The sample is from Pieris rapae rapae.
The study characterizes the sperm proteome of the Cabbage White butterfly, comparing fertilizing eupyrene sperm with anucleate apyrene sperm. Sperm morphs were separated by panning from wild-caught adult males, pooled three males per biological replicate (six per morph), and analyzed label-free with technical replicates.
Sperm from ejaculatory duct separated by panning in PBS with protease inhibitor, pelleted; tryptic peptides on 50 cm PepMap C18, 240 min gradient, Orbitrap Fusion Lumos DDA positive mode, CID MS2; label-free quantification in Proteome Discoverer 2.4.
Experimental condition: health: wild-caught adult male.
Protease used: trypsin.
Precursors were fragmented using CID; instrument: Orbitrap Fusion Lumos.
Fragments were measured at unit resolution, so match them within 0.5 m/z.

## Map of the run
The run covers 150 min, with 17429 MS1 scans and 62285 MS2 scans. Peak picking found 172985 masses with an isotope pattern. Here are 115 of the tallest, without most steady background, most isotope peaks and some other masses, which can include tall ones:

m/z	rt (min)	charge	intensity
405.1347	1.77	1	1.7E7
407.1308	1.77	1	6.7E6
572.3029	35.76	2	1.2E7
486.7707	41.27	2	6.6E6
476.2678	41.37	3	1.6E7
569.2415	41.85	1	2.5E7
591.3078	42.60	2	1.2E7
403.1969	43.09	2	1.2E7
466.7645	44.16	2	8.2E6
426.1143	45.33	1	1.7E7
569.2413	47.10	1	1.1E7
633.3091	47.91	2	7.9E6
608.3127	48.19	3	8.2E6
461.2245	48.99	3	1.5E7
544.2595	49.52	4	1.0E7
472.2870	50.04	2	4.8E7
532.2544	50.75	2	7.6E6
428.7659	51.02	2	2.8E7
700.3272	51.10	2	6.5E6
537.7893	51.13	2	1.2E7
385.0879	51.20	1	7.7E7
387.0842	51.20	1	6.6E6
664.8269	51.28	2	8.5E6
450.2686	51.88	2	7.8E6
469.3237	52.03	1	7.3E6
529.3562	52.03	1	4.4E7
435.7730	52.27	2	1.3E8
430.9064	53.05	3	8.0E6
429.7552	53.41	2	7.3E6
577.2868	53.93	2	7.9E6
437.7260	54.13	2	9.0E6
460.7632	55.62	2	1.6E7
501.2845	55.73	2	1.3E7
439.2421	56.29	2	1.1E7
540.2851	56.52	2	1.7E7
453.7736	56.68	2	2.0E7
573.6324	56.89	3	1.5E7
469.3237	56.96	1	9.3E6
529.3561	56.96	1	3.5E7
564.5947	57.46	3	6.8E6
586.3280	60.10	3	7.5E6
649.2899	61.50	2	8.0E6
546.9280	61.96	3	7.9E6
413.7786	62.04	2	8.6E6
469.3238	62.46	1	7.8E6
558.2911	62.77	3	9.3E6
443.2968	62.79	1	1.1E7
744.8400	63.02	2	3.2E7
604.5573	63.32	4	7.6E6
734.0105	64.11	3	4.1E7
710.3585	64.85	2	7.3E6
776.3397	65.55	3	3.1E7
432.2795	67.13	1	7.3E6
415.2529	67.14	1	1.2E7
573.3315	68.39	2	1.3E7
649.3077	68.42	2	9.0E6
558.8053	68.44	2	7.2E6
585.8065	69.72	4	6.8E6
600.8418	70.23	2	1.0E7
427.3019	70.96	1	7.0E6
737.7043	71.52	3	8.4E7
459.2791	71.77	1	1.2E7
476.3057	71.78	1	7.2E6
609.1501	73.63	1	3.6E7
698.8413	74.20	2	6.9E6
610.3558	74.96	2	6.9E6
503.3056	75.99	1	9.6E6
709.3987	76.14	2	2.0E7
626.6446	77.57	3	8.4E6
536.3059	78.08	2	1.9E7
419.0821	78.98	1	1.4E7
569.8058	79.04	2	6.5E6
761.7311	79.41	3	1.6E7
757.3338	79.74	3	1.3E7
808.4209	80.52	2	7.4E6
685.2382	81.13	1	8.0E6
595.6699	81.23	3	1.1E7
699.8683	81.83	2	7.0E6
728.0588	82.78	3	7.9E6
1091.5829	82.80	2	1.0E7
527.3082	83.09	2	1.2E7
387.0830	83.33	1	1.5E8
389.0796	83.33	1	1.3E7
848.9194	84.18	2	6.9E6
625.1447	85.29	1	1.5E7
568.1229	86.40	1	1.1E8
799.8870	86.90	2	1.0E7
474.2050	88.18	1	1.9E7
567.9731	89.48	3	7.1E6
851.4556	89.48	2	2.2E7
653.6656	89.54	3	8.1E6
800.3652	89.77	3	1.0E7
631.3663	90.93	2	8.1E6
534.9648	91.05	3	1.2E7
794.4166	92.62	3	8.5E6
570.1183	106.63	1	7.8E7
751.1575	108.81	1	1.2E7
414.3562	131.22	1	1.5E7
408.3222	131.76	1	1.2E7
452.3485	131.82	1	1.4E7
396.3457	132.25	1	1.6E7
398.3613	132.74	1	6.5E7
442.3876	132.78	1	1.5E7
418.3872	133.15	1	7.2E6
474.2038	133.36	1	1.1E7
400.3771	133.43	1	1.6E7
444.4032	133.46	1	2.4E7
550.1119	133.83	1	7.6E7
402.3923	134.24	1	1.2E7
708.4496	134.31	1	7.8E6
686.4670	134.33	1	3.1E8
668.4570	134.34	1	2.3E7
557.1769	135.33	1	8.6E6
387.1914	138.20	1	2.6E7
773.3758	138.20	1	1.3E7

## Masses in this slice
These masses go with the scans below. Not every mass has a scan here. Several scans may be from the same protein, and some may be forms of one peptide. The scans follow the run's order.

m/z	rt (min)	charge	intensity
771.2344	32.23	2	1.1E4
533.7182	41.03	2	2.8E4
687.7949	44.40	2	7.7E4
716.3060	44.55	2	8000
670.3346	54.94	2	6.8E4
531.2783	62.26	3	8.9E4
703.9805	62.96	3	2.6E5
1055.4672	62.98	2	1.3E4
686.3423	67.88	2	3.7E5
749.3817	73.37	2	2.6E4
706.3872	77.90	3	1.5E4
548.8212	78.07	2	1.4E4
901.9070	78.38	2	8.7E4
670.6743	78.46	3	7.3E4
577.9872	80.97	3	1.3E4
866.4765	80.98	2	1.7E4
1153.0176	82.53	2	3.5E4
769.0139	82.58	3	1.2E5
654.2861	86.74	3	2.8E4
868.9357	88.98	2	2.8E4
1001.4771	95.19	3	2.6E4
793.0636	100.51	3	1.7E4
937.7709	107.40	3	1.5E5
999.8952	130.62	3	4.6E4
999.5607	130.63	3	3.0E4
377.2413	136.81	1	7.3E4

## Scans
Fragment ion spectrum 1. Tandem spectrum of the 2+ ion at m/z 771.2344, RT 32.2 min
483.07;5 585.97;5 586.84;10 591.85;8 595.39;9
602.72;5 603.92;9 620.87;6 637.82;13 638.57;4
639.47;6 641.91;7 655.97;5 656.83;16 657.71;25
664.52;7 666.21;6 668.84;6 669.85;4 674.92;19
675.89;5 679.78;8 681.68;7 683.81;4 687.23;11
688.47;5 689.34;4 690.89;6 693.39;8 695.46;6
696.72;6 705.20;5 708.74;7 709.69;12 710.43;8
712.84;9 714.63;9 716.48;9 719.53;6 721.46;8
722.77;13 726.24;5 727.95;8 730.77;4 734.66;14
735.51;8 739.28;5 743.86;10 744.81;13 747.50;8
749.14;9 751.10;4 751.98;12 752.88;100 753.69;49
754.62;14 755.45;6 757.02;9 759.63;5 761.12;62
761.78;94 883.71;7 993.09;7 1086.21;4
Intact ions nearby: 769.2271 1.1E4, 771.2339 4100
Ranked matches: unknown

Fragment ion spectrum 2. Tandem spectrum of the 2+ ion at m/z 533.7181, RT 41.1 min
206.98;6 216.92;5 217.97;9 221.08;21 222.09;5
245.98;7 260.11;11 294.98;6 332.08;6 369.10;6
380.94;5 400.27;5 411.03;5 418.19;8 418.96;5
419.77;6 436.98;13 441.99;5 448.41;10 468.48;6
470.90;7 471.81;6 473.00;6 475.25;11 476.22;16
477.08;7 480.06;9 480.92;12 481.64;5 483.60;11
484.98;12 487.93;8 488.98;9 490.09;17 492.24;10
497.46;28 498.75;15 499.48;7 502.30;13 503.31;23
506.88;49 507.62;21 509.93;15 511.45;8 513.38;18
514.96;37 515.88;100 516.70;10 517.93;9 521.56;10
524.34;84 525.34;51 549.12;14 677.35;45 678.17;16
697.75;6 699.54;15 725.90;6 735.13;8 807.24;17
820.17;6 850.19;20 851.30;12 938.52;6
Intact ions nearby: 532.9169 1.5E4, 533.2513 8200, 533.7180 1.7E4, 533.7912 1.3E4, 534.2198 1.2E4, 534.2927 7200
Ranked matches:
  TDDWTDDAK (70%)
Fragment matches: b2 at 216.92 | y2 at 217.97 | b3 at 332.08 | y4 at 448.41 | parent-H2O++ at 524.34 | y5 at 549.12 | y7 at 850.19 | y7 13C at 851.30

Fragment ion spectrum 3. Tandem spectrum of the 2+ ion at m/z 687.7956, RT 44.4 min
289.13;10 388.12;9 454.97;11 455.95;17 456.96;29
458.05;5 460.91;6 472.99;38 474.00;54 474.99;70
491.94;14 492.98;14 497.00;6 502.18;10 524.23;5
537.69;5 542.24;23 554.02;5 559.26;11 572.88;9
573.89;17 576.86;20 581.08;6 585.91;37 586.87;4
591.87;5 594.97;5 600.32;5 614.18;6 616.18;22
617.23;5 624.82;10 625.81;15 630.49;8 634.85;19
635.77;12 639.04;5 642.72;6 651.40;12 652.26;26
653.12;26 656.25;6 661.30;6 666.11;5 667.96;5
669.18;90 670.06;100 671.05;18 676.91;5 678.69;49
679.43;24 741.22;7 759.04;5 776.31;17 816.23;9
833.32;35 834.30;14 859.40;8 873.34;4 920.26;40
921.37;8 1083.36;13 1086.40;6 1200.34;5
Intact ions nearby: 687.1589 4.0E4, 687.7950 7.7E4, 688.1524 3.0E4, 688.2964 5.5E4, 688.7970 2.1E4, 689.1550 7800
Ranked matches:
  GFSYSGC[+57.0215]GGNVNR (99%)
Fragment matches: y2 at 289.13 | y3 at 388.12 | b4 at 454.97 | y9++ at 460.91 | y4 at 502.18 | b5-H2O at 524.23 | y5 at 559.26 | y11-H2O++ at 576.86 | b6-H2O at 581.08 | y11++ at 585.91 | y6 at 616.18 | y6 13C at 617.23 | parent-H2O++ at 678.69 | b7-H2O at 741.22 | y7 at 776.31 | b8 at 816.23 | y8 at 833.32 | y8 13C at 834.30 | b9 at 873.34 | y9 at 920.26 | y9 13C at 921.37 | y10 at 1083.36 | b11 at 1086.40 | b12 at 1200.34

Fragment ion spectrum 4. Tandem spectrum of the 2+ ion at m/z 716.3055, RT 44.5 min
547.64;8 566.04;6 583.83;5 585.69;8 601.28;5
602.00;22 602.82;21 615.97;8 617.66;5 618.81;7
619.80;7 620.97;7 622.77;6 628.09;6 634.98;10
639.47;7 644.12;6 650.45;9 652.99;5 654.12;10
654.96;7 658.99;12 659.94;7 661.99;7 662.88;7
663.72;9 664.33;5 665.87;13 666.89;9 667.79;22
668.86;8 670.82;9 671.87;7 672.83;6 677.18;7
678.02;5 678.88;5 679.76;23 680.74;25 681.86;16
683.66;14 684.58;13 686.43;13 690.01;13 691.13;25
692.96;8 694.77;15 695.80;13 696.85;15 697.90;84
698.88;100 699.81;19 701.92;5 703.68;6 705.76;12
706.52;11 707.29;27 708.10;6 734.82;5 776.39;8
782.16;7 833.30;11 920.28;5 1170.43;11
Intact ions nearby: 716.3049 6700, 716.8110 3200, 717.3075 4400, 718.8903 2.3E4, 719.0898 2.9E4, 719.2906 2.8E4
Ranked matches:
  [+57.0215]-GFSYSGC[+57.0215]GGNVNR (35%)
Fragment matches: parent-H2O++ at 707.29 | y7 at 776.39 | y8 at 833.30 | y9 at 920.28 | y11 at 1170.43

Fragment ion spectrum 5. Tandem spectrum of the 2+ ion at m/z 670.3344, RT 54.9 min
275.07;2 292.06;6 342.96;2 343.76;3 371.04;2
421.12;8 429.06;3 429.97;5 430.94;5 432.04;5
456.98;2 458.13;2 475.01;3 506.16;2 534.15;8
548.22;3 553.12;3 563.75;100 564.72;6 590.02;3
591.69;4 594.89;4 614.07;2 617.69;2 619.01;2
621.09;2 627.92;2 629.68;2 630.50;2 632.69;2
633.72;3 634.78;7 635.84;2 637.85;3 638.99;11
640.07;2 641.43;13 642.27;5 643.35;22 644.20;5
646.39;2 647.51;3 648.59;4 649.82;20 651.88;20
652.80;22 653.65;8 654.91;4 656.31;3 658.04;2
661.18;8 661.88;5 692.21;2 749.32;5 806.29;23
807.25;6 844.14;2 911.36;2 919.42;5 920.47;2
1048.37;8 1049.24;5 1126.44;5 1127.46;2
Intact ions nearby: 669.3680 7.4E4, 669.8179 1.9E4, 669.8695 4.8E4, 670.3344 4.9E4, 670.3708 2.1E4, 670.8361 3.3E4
Ranked matches:
  YQEIGGGSPIYR (99%)
Fragment matches: b2-NH3 at 275.07 | b2 at 292.06 | b3 at 421.12 | a4 at 506.16 | b4 at 534.15 | y4 at 548.22 | parent-H2O++ at 661.18 | y6 at 692.21 | y7 at 749.32 | y8 at 806.29 | y8 13C at 807.25 | y9 at 919.42 | y9 13C at 920.47 | y10 at 1048.37 | y10 13C at 1049.24

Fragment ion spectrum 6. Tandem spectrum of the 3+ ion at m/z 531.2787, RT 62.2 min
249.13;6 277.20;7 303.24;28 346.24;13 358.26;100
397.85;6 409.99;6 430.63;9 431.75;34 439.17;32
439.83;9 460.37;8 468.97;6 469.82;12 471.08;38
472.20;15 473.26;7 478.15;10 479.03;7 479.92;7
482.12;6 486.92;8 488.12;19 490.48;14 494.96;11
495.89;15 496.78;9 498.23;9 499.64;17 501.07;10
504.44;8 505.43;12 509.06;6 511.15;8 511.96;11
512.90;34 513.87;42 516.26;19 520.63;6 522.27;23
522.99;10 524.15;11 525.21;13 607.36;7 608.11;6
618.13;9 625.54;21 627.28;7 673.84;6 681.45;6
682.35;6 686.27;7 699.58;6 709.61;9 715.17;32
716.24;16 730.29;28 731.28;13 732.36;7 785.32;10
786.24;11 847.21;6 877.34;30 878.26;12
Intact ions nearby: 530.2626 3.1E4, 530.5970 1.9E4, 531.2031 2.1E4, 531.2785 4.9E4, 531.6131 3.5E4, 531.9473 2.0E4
Ranked matches:
  RIFPSEFPQDTVR (99%)
Fragment matches: y6++ at 358.26 | y7++ at 431.75 | b7++ at 439.17 | parent-H2O+++ at 525.21 | y5 at 618.13 | b12++ or y12-H2O++ at 709.61 | y6 at 715.17 | y6 13C at 716.24 | b6 at 730.29 | b6 13C at 731.28 | b7 at 877.34 | b7 13C at 878.26

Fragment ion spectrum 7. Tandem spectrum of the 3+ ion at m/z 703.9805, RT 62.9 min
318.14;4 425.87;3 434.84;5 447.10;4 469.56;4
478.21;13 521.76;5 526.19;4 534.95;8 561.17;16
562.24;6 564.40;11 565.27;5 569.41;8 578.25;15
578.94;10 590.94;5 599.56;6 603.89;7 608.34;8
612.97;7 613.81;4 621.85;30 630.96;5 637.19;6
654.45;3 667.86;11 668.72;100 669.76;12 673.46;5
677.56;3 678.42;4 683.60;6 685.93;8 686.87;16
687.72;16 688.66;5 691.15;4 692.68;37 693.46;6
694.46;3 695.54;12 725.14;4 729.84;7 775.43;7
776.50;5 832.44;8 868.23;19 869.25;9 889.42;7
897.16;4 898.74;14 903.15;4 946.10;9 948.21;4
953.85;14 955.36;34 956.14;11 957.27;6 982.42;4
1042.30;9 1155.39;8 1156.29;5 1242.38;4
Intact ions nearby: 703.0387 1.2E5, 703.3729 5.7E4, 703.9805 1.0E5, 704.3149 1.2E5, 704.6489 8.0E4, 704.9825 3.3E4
Ranked matches:
  SNINSHFEELAC[+57.0215]FNENGK (98%)
Fragment matches: y3 at 318.14 | y7++ at 434.84 | y4 at 447.10 | y5 at 561.17 | y5 13C at 562.24 | b11++ at 621.85 | b12-H2O++ at 692.68 | b13++ at 775.43 | y7 at 868.23 | y7 13C at 869.25 | b15++ at 897.16 | y15++ at 898.74 | y16-H2O++ at 946.10 | b16++ at 953.85 | y16++ at 955.36 | b17++ at 982.42

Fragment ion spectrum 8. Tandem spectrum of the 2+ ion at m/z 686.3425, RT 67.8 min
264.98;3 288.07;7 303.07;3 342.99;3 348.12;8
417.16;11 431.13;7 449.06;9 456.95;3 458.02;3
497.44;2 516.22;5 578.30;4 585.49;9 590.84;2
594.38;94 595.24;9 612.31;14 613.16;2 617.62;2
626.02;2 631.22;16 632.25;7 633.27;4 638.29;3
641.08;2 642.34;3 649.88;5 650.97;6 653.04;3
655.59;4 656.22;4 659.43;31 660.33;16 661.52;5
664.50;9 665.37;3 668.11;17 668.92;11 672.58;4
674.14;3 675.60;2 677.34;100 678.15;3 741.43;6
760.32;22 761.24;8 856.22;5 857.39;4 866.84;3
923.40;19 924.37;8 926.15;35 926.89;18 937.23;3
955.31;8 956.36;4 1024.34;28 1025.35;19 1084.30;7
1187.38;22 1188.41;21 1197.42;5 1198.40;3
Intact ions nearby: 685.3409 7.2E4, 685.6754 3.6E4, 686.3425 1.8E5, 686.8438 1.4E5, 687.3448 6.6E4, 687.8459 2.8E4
Ranked matches:
  AIYTYEDVELR (99%)
Fragment matches: y2 at 288.07 | b3 at 348.12 | y3 at 417.16 | b4-H2O at 431.13 | b4 at 449.06 | y4 at 516.22 | y9++ at 594.38 | b5 at 612.31 | y5 at 631.22 | y5 13C at 632.25 | parent-H2O++ at 677.34 | y6 at 760.32 | y6 13C at 761.24 | b7 at 856.22 | y7 at 923.40 | y7 13C at 924.37 | b8 at 955.31 | b8 13C at 956.36 | y8 at 1024.34 | y8 13C at 1025.35 | b9 at 1084.30 | y9 at 1187.38 | b10 at 1197.42 | b10 13C at 1198.40

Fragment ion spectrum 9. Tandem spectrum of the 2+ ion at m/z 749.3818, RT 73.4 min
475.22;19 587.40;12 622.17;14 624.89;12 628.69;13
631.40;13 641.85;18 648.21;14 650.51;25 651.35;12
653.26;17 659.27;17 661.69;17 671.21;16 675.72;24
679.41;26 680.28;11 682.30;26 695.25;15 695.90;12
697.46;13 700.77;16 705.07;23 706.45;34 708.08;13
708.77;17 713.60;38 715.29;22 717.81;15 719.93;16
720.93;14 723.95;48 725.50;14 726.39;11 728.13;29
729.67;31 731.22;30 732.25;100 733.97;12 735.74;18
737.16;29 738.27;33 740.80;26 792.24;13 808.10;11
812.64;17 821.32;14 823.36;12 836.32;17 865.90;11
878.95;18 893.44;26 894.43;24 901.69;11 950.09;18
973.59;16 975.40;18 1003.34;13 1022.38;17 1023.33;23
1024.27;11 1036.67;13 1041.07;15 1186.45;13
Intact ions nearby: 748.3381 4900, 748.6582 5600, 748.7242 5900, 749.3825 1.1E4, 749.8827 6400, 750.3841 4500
Ranked matches:
  SPQYETLGFNLTK (98%)
Fragment matches: y4 at 475.22 | y5 at 622.17 | y6 at 679.41 | y6 13C at 680.28 | y7 at 792.24 | y8 at 893.44 | y9 at 1022.38 | b9 at 1023.33 | b9 13C at 1024.27

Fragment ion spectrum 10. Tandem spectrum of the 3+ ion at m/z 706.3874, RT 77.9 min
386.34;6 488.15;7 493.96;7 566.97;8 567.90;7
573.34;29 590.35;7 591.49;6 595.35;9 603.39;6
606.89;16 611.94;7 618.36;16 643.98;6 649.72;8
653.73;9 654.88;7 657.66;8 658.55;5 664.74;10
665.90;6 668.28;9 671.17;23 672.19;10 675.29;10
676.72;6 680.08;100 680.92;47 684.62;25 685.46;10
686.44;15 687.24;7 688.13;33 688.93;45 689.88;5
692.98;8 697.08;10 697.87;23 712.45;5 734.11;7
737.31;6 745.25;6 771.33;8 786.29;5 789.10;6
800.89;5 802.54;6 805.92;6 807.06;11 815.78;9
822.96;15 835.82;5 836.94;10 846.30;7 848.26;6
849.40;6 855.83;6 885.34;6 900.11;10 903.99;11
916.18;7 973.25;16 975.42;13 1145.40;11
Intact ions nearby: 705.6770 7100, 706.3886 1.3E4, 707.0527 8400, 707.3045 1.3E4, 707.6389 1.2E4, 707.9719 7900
Ranked matches:
  TANDAGVFKAEIEPVTLTIK (55%)
Fragment matches: b10++ at 488.15 | y11++ at 606.89 | b7-NH3 at 611.94 | b13-H2O++ at 664.74 | y12++ at 671.17 | y15++ at 822.96 | y8 at 900.11 | b9 at 903.99 | y18++ at 973.25

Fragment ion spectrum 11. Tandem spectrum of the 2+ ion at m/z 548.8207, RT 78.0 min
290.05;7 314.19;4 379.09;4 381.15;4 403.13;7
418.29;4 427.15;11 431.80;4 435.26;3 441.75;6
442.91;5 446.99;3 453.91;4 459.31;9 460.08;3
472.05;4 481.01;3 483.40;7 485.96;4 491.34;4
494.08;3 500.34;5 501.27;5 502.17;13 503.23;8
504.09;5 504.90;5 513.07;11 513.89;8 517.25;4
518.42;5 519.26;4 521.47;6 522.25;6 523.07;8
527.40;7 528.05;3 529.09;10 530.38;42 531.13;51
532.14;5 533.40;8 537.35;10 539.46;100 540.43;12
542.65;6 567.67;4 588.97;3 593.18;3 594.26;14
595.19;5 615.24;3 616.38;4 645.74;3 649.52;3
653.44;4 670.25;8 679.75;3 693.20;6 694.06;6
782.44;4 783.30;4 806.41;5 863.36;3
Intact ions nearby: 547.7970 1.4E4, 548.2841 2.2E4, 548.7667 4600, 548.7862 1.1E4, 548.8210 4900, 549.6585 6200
Ranked matches:
  DVVLPELGVR (35%)
Fragment matches: b4 at 427.15 | parent-H2O++ at 539.46 | y6 at 670.25

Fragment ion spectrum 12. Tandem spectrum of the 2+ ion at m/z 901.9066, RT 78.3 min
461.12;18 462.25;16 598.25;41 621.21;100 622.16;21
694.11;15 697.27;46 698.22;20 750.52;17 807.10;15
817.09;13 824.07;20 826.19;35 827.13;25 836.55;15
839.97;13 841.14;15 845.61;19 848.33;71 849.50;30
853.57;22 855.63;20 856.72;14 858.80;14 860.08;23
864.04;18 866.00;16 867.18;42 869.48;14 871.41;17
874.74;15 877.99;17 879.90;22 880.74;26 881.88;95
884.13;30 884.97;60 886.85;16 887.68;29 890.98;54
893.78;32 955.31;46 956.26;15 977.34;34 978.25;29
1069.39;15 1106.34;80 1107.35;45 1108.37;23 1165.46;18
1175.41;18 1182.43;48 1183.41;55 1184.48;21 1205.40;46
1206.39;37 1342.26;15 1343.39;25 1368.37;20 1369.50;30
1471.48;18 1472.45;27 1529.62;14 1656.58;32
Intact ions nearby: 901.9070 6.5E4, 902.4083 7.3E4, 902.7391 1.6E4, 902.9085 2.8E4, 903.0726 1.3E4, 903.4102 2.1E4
Ranked matches:
  GVFMYVEENIC[+57.0215]EGQK (99%)
Fragment matches: y4 at 461.12 | b5 at 598.25 | y5 at 621.21 | y5 13C at 622.16 | b6 at 697.27 | b6 13C at 698.22 | y12++ at 750.52 | b7 at 826.19 | y7 at 848.33 | y7 13C at 849.50 | parent-NH3++ at 893.78 | b8 at 955.31 | b8 13C at 956.26 | y8 at 977.34 | b9 at 1069.39 | y9 at 1106.34 | y9 13C at 1107.35 | b10-NH3 at 1165.46 | b10 at 1182.43 | y10 at 1205.40 | y10 13C at 1206.39 | y11 at 1368.37 | b12 at 1471.48 | b14 at 1656.58

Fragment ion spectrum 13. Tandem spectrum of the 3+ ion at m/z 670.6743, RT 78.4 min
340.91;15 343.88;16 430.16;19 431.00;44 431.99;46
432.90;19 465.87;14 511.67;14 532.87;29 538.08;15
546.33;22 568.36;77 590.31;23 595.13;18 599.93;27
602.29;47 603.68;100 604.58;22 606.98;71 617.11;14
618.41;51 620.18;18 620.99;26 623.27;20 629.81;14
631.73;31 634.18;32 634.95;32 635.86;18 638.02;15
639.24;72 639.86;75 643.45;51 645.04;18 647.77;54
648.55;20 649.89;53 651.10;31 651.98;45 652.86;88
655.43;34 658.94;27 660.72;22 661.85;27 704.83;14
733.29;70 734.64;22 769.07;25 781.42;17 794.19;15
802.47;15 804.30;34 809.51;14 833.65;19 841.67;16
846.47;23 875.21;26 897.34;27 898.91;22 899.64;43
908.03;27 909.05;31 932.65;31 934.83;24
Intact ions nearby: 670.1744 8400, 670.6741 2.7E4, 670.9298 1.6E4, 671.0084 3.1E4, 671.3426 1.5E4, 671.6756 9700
Ranked matches:
  AAAPNDHPTFIAAMADVVAK (99%)
Fragment matches: b10++ at 511.67 | y11++ or b11++ at 568.36 | y6 at 602.29 | b12++ at 603.68 | b13++ at 639.24 | b14++ at 704.83 | y7 at 733.29 | y8 at 804.30 | b9 or y9 at 875.21 | y17++ at 898.91 | b19++ at 932.65

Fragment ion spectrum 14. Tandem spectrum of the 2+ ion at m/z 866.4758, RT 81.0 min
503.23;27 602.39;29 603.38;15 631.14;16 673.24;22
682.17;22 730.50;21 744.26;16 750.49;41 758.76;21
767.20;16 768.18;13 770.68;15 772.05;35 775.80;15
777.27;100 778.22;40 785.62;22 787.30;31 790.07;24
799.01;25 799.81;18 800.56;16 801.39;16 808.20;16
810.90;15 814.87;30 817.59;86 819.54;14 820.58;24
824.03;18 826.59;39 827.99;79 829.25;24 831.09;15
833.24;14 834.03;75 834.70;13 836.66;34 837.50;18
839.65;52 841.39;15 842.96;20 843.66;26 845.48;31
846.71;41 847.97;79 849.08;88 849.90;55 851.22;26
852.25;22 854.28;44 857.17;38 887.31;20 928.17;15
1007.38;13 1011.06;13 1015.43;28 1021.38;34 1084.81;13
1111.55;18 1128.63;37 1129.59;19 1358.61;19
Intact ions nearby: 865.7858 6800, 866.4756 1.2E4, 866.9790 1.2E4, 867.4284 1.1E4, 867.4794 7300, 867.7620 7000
Ranked matches:
  NTSATELQTLAVTAALK (99%)
Fragment matches: y5 at 503.23 | y6 at 602.39 | y6 13C at 603.38 | y7 at 673.24 | b8 at 845.48 | parent-H2O++ at 857.17 | y9 at 887.31 | y10 at 1015.43 | y11 at 1128.63 | y11 13C at 1129.59 | y13 at 1358.61

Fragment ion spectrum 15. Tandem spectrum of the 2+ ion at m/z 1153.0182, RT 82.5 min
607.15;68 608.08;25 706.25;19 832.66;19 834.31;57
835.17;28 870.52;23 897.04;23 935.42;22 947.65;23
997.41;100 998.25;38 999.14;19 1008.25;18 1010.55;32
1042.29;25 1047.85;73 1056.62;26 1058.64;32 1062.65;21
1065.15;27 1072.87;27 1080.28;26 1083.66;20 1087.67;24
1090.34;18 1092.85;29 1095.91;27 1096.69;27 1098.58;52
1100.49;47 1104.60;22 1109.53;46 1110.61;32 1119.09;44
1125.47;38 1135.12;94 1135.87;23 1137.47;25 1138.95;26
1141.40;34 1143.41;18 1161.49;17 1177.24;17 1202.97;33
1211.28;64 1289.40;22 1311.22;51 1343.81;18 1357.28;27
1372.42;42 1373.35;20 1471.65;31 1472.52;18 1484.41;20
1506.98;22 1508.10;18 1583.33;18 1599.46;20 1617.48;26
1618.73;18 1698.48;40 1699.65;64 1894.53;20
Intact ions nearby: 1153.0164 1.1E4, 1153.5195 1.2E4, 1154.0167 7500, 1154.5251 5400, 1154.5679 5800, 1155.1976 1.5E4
Ranked matches:
  VLAQFEDMC[+57.0215]TLYQVNC[+57.0215]EGK (90%)
Fragment matches: y5 at 607.15 | y5 13C at 608.08 | y6 at 706.25 | y7 at 834.31 | y7 13C at 835.17 | y15++ at 947.65 | y8 at 997.41 | y8 13C at 998.25 | y10 at 1211.28 | b12 at 1471.65 | b12 13C at 1472.52 | b13 or y13-H2O at 1599.46 | y13 at 1617.48 | b14 at 1698.48

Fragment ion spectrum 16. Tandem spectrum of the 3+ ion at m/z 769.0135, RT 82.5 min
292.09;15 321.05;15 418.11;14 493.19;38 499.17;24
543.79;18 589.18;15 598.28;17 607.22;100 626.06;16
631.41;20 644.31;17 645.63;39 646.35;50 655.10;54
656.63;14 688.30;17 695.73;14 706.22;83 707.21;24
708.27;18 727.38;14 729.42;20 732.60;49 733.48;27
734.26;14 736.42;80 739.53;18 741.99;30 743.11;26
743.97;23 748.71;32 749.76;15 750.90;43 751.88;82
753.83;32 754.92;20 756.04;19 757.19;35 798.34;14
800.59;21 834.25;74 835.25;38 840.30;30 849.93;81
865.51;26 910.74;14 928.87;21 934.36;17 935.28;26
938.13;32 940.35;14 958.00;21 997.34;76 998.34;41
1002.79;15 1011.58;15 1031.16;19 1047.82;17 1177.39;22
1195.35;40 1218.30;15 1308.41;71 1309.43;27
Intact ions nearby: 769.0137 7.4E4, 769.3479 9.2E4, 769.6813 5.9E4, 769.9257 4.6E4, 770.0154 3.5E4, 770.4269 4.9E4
Same neutral mass as scan 15, in a different charge state and at about the same time. Shared peaks include that scan's y5, y6, y7 and y8.
Ranked matches:
  VLAQFEDMC[+57.0215]TLYQVNC[+57.0215]EGK (99%)
Fragment matches: y4 at 493.19 | y8++ at 499.17 | y5-H2O or b10-H2O++ at 589.18 | b10++ at 598.28 | y5 at 607.22 | b11-H2O++ at 645.63 | b11++ at 655.10 | b6 at 688.30 | y6 at 706.22 | y6 13C at 707.21 | b12-H2O++ at 727.38 | b12++ at 736.42 | y12++ at 751.88 | b13++ or y13-H2O++ at 800.59 | y7 at 834.25 | y7 13C at 835.25 | b14++ at 849.93 | b8 at 934.36 | y8 at 997.34 | y8 13C at 998.34 | y16++ at 1011.58 | b10-H2O at 1177.39 | b10 at 1195.35 | b11 at 1308.41 | b11 13C at 1309.43

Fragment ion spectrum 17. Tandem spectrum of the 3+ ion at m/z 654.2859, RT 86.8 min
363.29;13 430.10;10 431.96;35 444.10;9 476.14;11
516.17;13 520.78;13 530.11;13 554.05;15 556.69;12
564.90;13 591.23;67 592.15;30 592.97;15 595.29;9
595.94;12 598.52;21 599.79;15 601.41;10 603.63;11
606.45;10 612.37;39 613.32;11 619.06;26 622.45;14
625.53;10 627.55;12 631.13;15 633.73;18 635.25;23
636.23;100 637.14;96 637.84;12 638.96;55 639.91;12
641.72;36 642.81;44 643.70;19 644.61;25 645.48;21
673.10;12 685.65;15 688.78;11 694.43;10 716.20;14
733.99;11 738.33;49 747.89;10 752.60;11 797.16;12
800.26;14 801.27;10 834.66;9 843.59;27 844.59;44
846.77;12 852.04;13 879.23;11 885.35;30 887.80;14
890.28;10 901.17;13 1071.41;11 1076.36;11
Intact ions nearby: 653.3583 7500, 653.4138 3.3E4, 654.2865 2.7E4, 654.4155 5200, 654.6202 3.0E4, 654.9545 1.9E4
Ranked matches:
  C[+57.0215]NSYHPMWFFDLSTR (99%)
Fragment matches: y3 at 363.29 | y4 at 476.14 | y5 at 591.23 | y5 13C at 592.15 | b9++ at 612.37 | b10++ at 685.65 | y6 at 738.33 | y12++ or b12++ at 800.26 | b13++ or y13++ at 843.59 | y7 at 885.35 | b7 at 890.28 | y14++ at 901.17 | y8 at 1071.41 | b8 at 1076.36

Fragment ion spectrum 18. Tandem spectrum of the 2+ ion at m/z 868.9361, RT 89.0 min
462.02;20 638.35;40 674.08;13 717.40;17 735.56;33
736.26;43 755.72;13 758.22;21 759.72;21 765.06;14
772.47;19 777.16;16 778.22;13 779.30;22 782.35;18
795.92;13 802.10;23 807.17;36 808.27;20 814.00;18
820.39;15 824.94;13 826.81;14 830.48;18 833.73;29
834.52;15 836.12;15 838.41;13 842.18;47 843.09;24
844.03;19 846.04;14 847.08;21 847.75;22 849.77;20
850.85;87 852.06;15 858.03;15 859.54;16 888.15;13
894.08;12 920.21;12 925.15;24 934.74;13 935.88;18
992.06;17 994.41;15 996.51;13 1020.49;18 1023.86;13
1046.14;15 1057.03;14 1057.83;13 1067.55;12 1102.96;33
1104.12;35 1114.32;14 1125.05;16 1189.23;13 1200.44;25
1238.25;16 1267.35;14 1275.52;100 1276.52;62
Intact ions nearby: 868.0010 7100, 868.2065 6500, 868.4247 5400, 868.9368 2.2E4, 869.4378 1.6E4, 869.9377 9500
Ranked matches:
  FNAEPEQLC[+57.0215]LIFAGK (45%)
Fragment matches: b4 at 462.02 | y11++ at 638.35 | y11 at 1275.52 | y11 13C at 1276.52

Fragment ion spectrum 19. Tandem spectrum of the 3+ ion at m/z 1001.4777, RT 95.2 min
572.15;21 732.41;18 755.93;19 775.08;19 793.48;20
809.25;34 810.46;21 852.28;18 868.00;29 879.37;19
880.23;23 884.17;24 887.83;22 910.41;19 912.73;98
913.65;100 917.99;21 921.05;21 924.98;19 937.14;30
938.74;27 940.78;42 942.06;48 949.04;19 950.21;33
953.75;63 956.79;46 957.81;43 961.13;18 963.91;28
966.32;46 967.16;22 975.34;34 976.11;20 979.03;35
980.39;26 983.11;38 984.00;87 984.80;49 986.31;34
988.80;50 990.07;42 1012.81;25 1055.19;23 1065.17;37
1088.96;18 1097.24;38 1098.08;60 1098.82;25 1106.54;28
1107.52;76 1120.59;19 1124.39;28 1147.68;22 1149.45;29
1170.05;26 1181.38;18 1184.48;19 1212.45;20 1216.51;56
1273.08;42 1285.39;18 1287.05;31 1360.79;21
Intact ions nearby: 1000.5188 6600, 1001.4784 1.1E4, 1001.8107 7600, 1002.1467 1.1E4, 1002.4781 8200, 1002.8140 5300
Ranked matches:
  AVIFSQYPQYSC[+57.0215]ATTGSSLNAIADFYK (50%)
Fragment matches: y4 at 572.15 | b14++ or b7 at 809.25 | b16++ at 887.83 | b18++ at 975.34 | b23++ at 1216.51 | y23++ at 1287.05

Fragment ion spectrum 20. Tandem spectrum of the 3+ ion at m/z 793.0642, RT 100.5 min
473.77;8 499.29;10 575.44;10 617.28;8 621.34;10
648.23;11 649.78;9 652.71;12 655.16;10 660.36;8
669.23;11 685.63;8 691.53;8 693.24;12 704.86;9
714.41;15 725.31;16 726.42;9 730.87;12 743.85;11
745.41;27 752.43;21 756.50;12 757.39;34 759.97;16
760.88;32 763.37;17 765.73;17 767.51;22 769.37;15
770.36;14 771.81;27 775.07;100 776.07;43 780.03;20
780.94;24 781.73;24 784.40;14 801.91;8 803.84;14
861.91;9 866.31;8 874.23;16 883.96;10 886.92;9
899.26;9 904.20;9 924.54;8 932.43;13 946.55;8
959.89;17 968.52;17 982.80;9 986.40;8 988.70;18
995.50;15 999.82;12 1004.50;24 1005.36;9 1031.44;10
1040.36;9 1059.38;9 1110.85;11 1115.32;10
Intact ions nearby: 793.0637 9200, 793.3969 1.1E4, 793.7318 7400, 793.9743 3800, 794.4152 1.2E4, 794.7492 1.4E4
Ranked matches:
  DAIAAGIFNDLGSGSNVDLC[+57.0215]VIR (90%)
Fragment matches: b6 at 499.29 | y5 at 660.36 | b16++ at 752.43 | y6-H2O at 757.39 | y6 at 775.07 | y6 13C at 776.07 | b17++ at 801.91 | y18++ at 968.52

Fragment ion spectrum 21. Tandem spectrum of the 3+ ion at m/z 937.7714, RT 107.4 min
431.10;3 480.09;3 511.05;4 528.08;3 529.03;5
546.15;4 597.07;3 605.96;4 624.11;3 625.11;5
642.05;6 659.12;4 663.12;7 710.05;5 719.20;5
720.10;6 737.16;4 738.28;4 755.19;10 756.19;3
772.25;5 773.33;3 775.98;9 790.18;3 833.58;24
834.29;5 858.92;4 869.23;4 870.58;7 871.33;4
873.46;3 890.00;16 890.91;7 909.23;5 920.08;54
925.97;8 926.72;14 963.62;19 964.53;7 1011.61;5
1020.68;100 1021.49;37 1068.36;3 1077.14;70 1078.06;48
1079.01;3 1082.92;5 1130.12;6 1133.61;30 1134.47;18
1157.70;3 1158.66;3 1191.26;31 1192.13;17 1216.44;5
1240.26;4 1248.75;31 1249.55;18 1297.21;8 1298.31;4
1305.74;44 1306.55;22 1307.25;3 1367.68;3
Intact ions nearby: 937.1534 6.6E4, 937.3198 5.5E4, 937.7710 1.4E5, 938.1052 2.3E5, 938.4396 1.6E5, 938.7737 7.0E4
Ranked matches:
  SNNDDLINFIDLLNNRDDDDYIGK (99%)
Fragment matches: b4 at 431.10 | b5 at 546.15 | b6 at 659.12 | b7-NH3 at 755.19 | b7-NH3 13C at 756.19 | b7 at 772.25 | b7 13C at 773.33 | y13++ at 775.98 | y14++ at 833.58 | y15++ at 890.00 | y16++ at 963.62 | y17++ at 1020.68 | y18++ at 1077.14 | y19++ at 1133.61 | y20++ at 1191.26 | y21++ at 1248.75 | y22++ at 1305.74

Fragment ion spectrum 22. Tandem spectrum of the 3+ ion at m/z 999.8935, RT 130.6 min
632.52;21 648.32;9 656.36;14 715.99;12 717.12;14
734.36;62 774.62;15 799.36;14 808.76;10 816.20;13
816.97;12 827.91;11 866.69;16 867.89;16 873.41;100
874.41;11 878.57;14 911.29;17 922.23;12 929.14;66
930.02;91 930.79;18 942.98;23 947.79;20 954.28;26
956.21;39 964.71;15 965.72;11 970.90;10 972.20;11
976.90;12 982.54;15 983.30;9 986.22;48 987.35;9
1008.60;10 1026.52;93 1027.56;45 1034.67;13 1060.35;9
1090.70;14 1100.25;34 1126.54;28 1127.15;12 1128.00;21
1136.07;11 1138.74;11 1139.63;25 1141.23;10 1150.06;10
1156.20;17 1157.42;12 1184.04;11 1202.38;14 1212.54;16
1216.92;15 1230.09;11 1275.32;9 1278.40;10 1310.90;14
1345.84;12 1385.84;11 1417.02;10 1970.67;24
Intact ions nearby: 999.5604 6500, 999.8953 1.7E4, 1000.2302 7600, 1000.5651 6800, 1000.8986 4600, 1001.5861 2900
Ranked matches:
  NEALEELPTETLQ[+0.9840]YLLLPALLGTLTLK (75%)
  NEALEELPTETLQYLLLPALLGTLTLK at M+1 (10%)
A deamidated peptide is hard to tell from a heavier isotope of the unmodified one.
Fragment matches (top candidate): y6 at 632.52 | b7 at 799.36 | b15++ at 873.41 | b16++ at 930.02 | b17++ at 986.22 | y10-H2O at 1008.60 | y10 at 1026.52 | y10 13C at 1027.56 | y20++ at 1100.25 | b10 at 1126.54 | b20++ at 1127.15 | y11 at 1139.63 | b21++ at 1184.04

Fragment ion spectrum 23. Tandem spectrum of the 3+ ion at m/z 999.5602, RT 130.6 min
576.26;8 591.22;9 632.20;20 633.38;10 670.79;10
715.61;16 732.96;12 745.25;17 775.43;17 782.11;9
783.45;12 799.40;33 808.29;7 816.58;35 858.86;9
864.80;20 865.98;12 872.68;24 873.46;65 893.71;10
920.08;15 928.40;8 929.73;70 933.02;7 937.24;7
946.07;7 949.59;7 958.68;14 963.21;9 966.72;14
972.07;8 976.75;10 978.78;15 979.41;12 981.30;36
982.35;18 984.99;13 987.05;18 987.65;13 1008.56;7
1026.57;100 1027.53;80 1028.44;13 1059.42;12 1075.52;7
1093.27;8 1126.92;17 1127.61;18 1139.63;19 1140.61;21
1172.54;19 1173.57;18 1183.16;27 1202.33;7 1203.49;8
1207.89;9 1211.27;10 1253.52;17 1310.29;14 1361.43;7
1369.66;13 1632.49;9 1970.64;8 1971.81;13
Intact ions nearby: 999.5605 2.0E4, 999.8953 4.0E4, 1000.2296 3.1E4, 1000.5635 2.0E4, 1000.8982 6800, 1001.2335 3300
Ranked matches:
  NEALEELPTETLQYLLLPALLGTLTLK (90%)
Fragment matches: y6 at 632.20 | y6 13C at 633.38 | y7 at 745.25 | b7 at 799.40 | b14++ at 816.58 | b15++ at 872.68 | y9 or b16++ at 929.73 | b9-H2O at 979.41 | y10-H2O at 1008.56 | y10 at 1026.57 | y10 13C at 1027.53 | b20++ at 1126.92 | y11 at 1139.63 | b21++ at 1183.16 | b25++ at 1369.66

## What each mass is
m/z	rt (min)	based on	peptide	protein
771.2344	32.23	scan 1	unlabelled	-
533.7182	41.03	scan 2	TDDWTDDAK (uncertain)	Eukaryotic initiation factor 4A (A0A9P0T3M0), if the peptide is right
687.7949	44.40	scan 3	GFSYSGC[+57.0215]GGNVNR	BPTI/Kunitz inhibitor domain-containing protein (A0A821LFA1)
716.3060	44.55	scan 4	[+57.0215]-GFSYSGC[+57.0215]GGNVNR (only a guess)	BPTI/Kunitz inhibitor domain-containing protein (A0A821LFA1), if the peptide is right
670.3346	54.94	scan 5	YQEIGGGSPIYR	Ferrochelatase (A0A9P0XED3)
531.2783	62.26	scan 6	RIFPSEFPQDTVR	Uncharacterized protein (A0A821N4I3)
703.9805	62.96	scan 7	SNINSHFEELAC[+57.0215]FNENGK	Uncharacterized protein (A0A821N4I3)
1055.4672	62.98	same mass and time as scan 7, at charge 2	SNINSHFEELAC[+57.0215]FNENGK	Uncharacterized protein (A0A821N4I3)
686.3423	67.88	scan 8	AIYTYEDVELR	Uncharacterized protein (A0A821N4I3)
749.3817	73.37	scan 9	SPQYETLGFNLTK	Cytosolic purine 5'-nucleotidase (A0A9P0TMU3)
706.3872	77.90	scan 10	TANDAGVFKAEIEPVTLTIK (uncertain)	Uncharacterized protein (A0A9P0TKM6), if the peptide is right
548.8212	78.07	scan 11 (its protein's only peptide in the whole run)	DVVLPELGVR (only a guess)	Cysteine--tRNA ligase, cytoplasmic (A0A9P0TKS4), if the peptide is right (rests on one peptide)
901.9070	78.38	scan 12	GVFMYVEENIC[+57.0215]EGQK	Uncharacterized protein (A0A821RDE9)
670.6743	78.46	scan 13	AAAPNDHPTFIAAMADVVAK	Ferrochelatase (A0A9P0XED3)
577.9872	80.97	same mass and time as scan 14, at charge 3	NTSATELQTLAVTAALK	Uncharacterized protein (A0A9P0TKM6)
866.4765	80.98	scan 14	NTSATELQTLAVTAALK	Uncharacterized protein (A0A9P0TKM6)
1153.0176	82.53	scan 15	VLAQFEDMC[+57.0215]TLYQVNC[+57.0215]EGK	Uncharacterized protein (A0A821RDE9)
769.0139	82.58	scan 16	VLAQFEDMC[+57.0215]TLYQVNC[+57.0215]EGK	Uncharacterized protein (A0A821RDE9)
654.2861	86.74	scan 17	C[+57.0215]NSYHPMWFFDLSTR	BPTI/Kunitz inhibitor domain-containing protein (A0A821LFA1)
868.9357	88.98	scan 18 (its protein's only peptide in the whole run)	FNAEPEQLC[+57.0215]LIFAGK (only a guess)	Ubiquilin-4 (A0A9P0X990), if the peptide is right (rests on one peptide)
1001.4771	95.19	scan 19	AVIFSQYPQYSC[+57.0215]ATTGSSLNAIADFYK (uncertain)	Ferrochelatase (A0A9P0XED3), if the peptide is right
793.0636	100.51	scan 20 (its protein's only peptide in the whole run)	DAIAAGIFNDLGSGSNVDLC[+57.0215]VIR	Proteasome subunit beta (A0A9P0T3E8) (rests on one peptide)
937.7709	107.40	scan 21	SNNDDLINFIDLLNNRDDDDYIGK	Uncharacterized protein (A0A9P0XEA0)
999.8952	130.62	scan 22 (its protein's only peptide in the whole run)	NEALEELPTETLQ[+0.9840]YLLLPALLGTLTLK (uncertain)	Immunoglobulin-binding protein 1 (A0A821XYD2) (rests on one peptide)
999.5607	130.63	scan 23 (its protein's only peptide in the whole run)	NEALEELPTETLQYLLLPALLGTLTLK	Immunoglobulin-binding protein 1 (A0A821XYD2) (rests on one peptide)
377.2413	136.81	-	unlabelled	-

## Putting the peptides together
- Scans 3 and 17: 2 peptides of BPTI/Kunitz inhibitor domain-containing protein (PMACD_LOCUS663, A0A821LFA1, Pieris macdunnoughi). These scans cover residues 119-133 and 137-149 of its 164 residues. Scan 4 may belong here too.
- Scans 5 and 13: 2 peptides of Ferrochelatase (PIBRA_LOCUS9452, A0A9P0XED3, Pieris brassicae). These scans cover residues 85-96 and 329-348 of its 392 residues. Scan 19 may belong here too.
- Scans 6, 7 and 8: 3 peptides of Uncharacterized protein (PMACD_LOCUS2179, A0A821N4I3, Pieris macdunnoughi). These scans cover residues 23-46 and 71-88 of its 231 residues.
- Scans 12, 15 and 16: 2 peptides of Uncharacterized protein (PMACD_LOCUS6219, A0A821RDE9, Pieris macdunnoughi). These scans cover residues 83-116 of its 134 residues.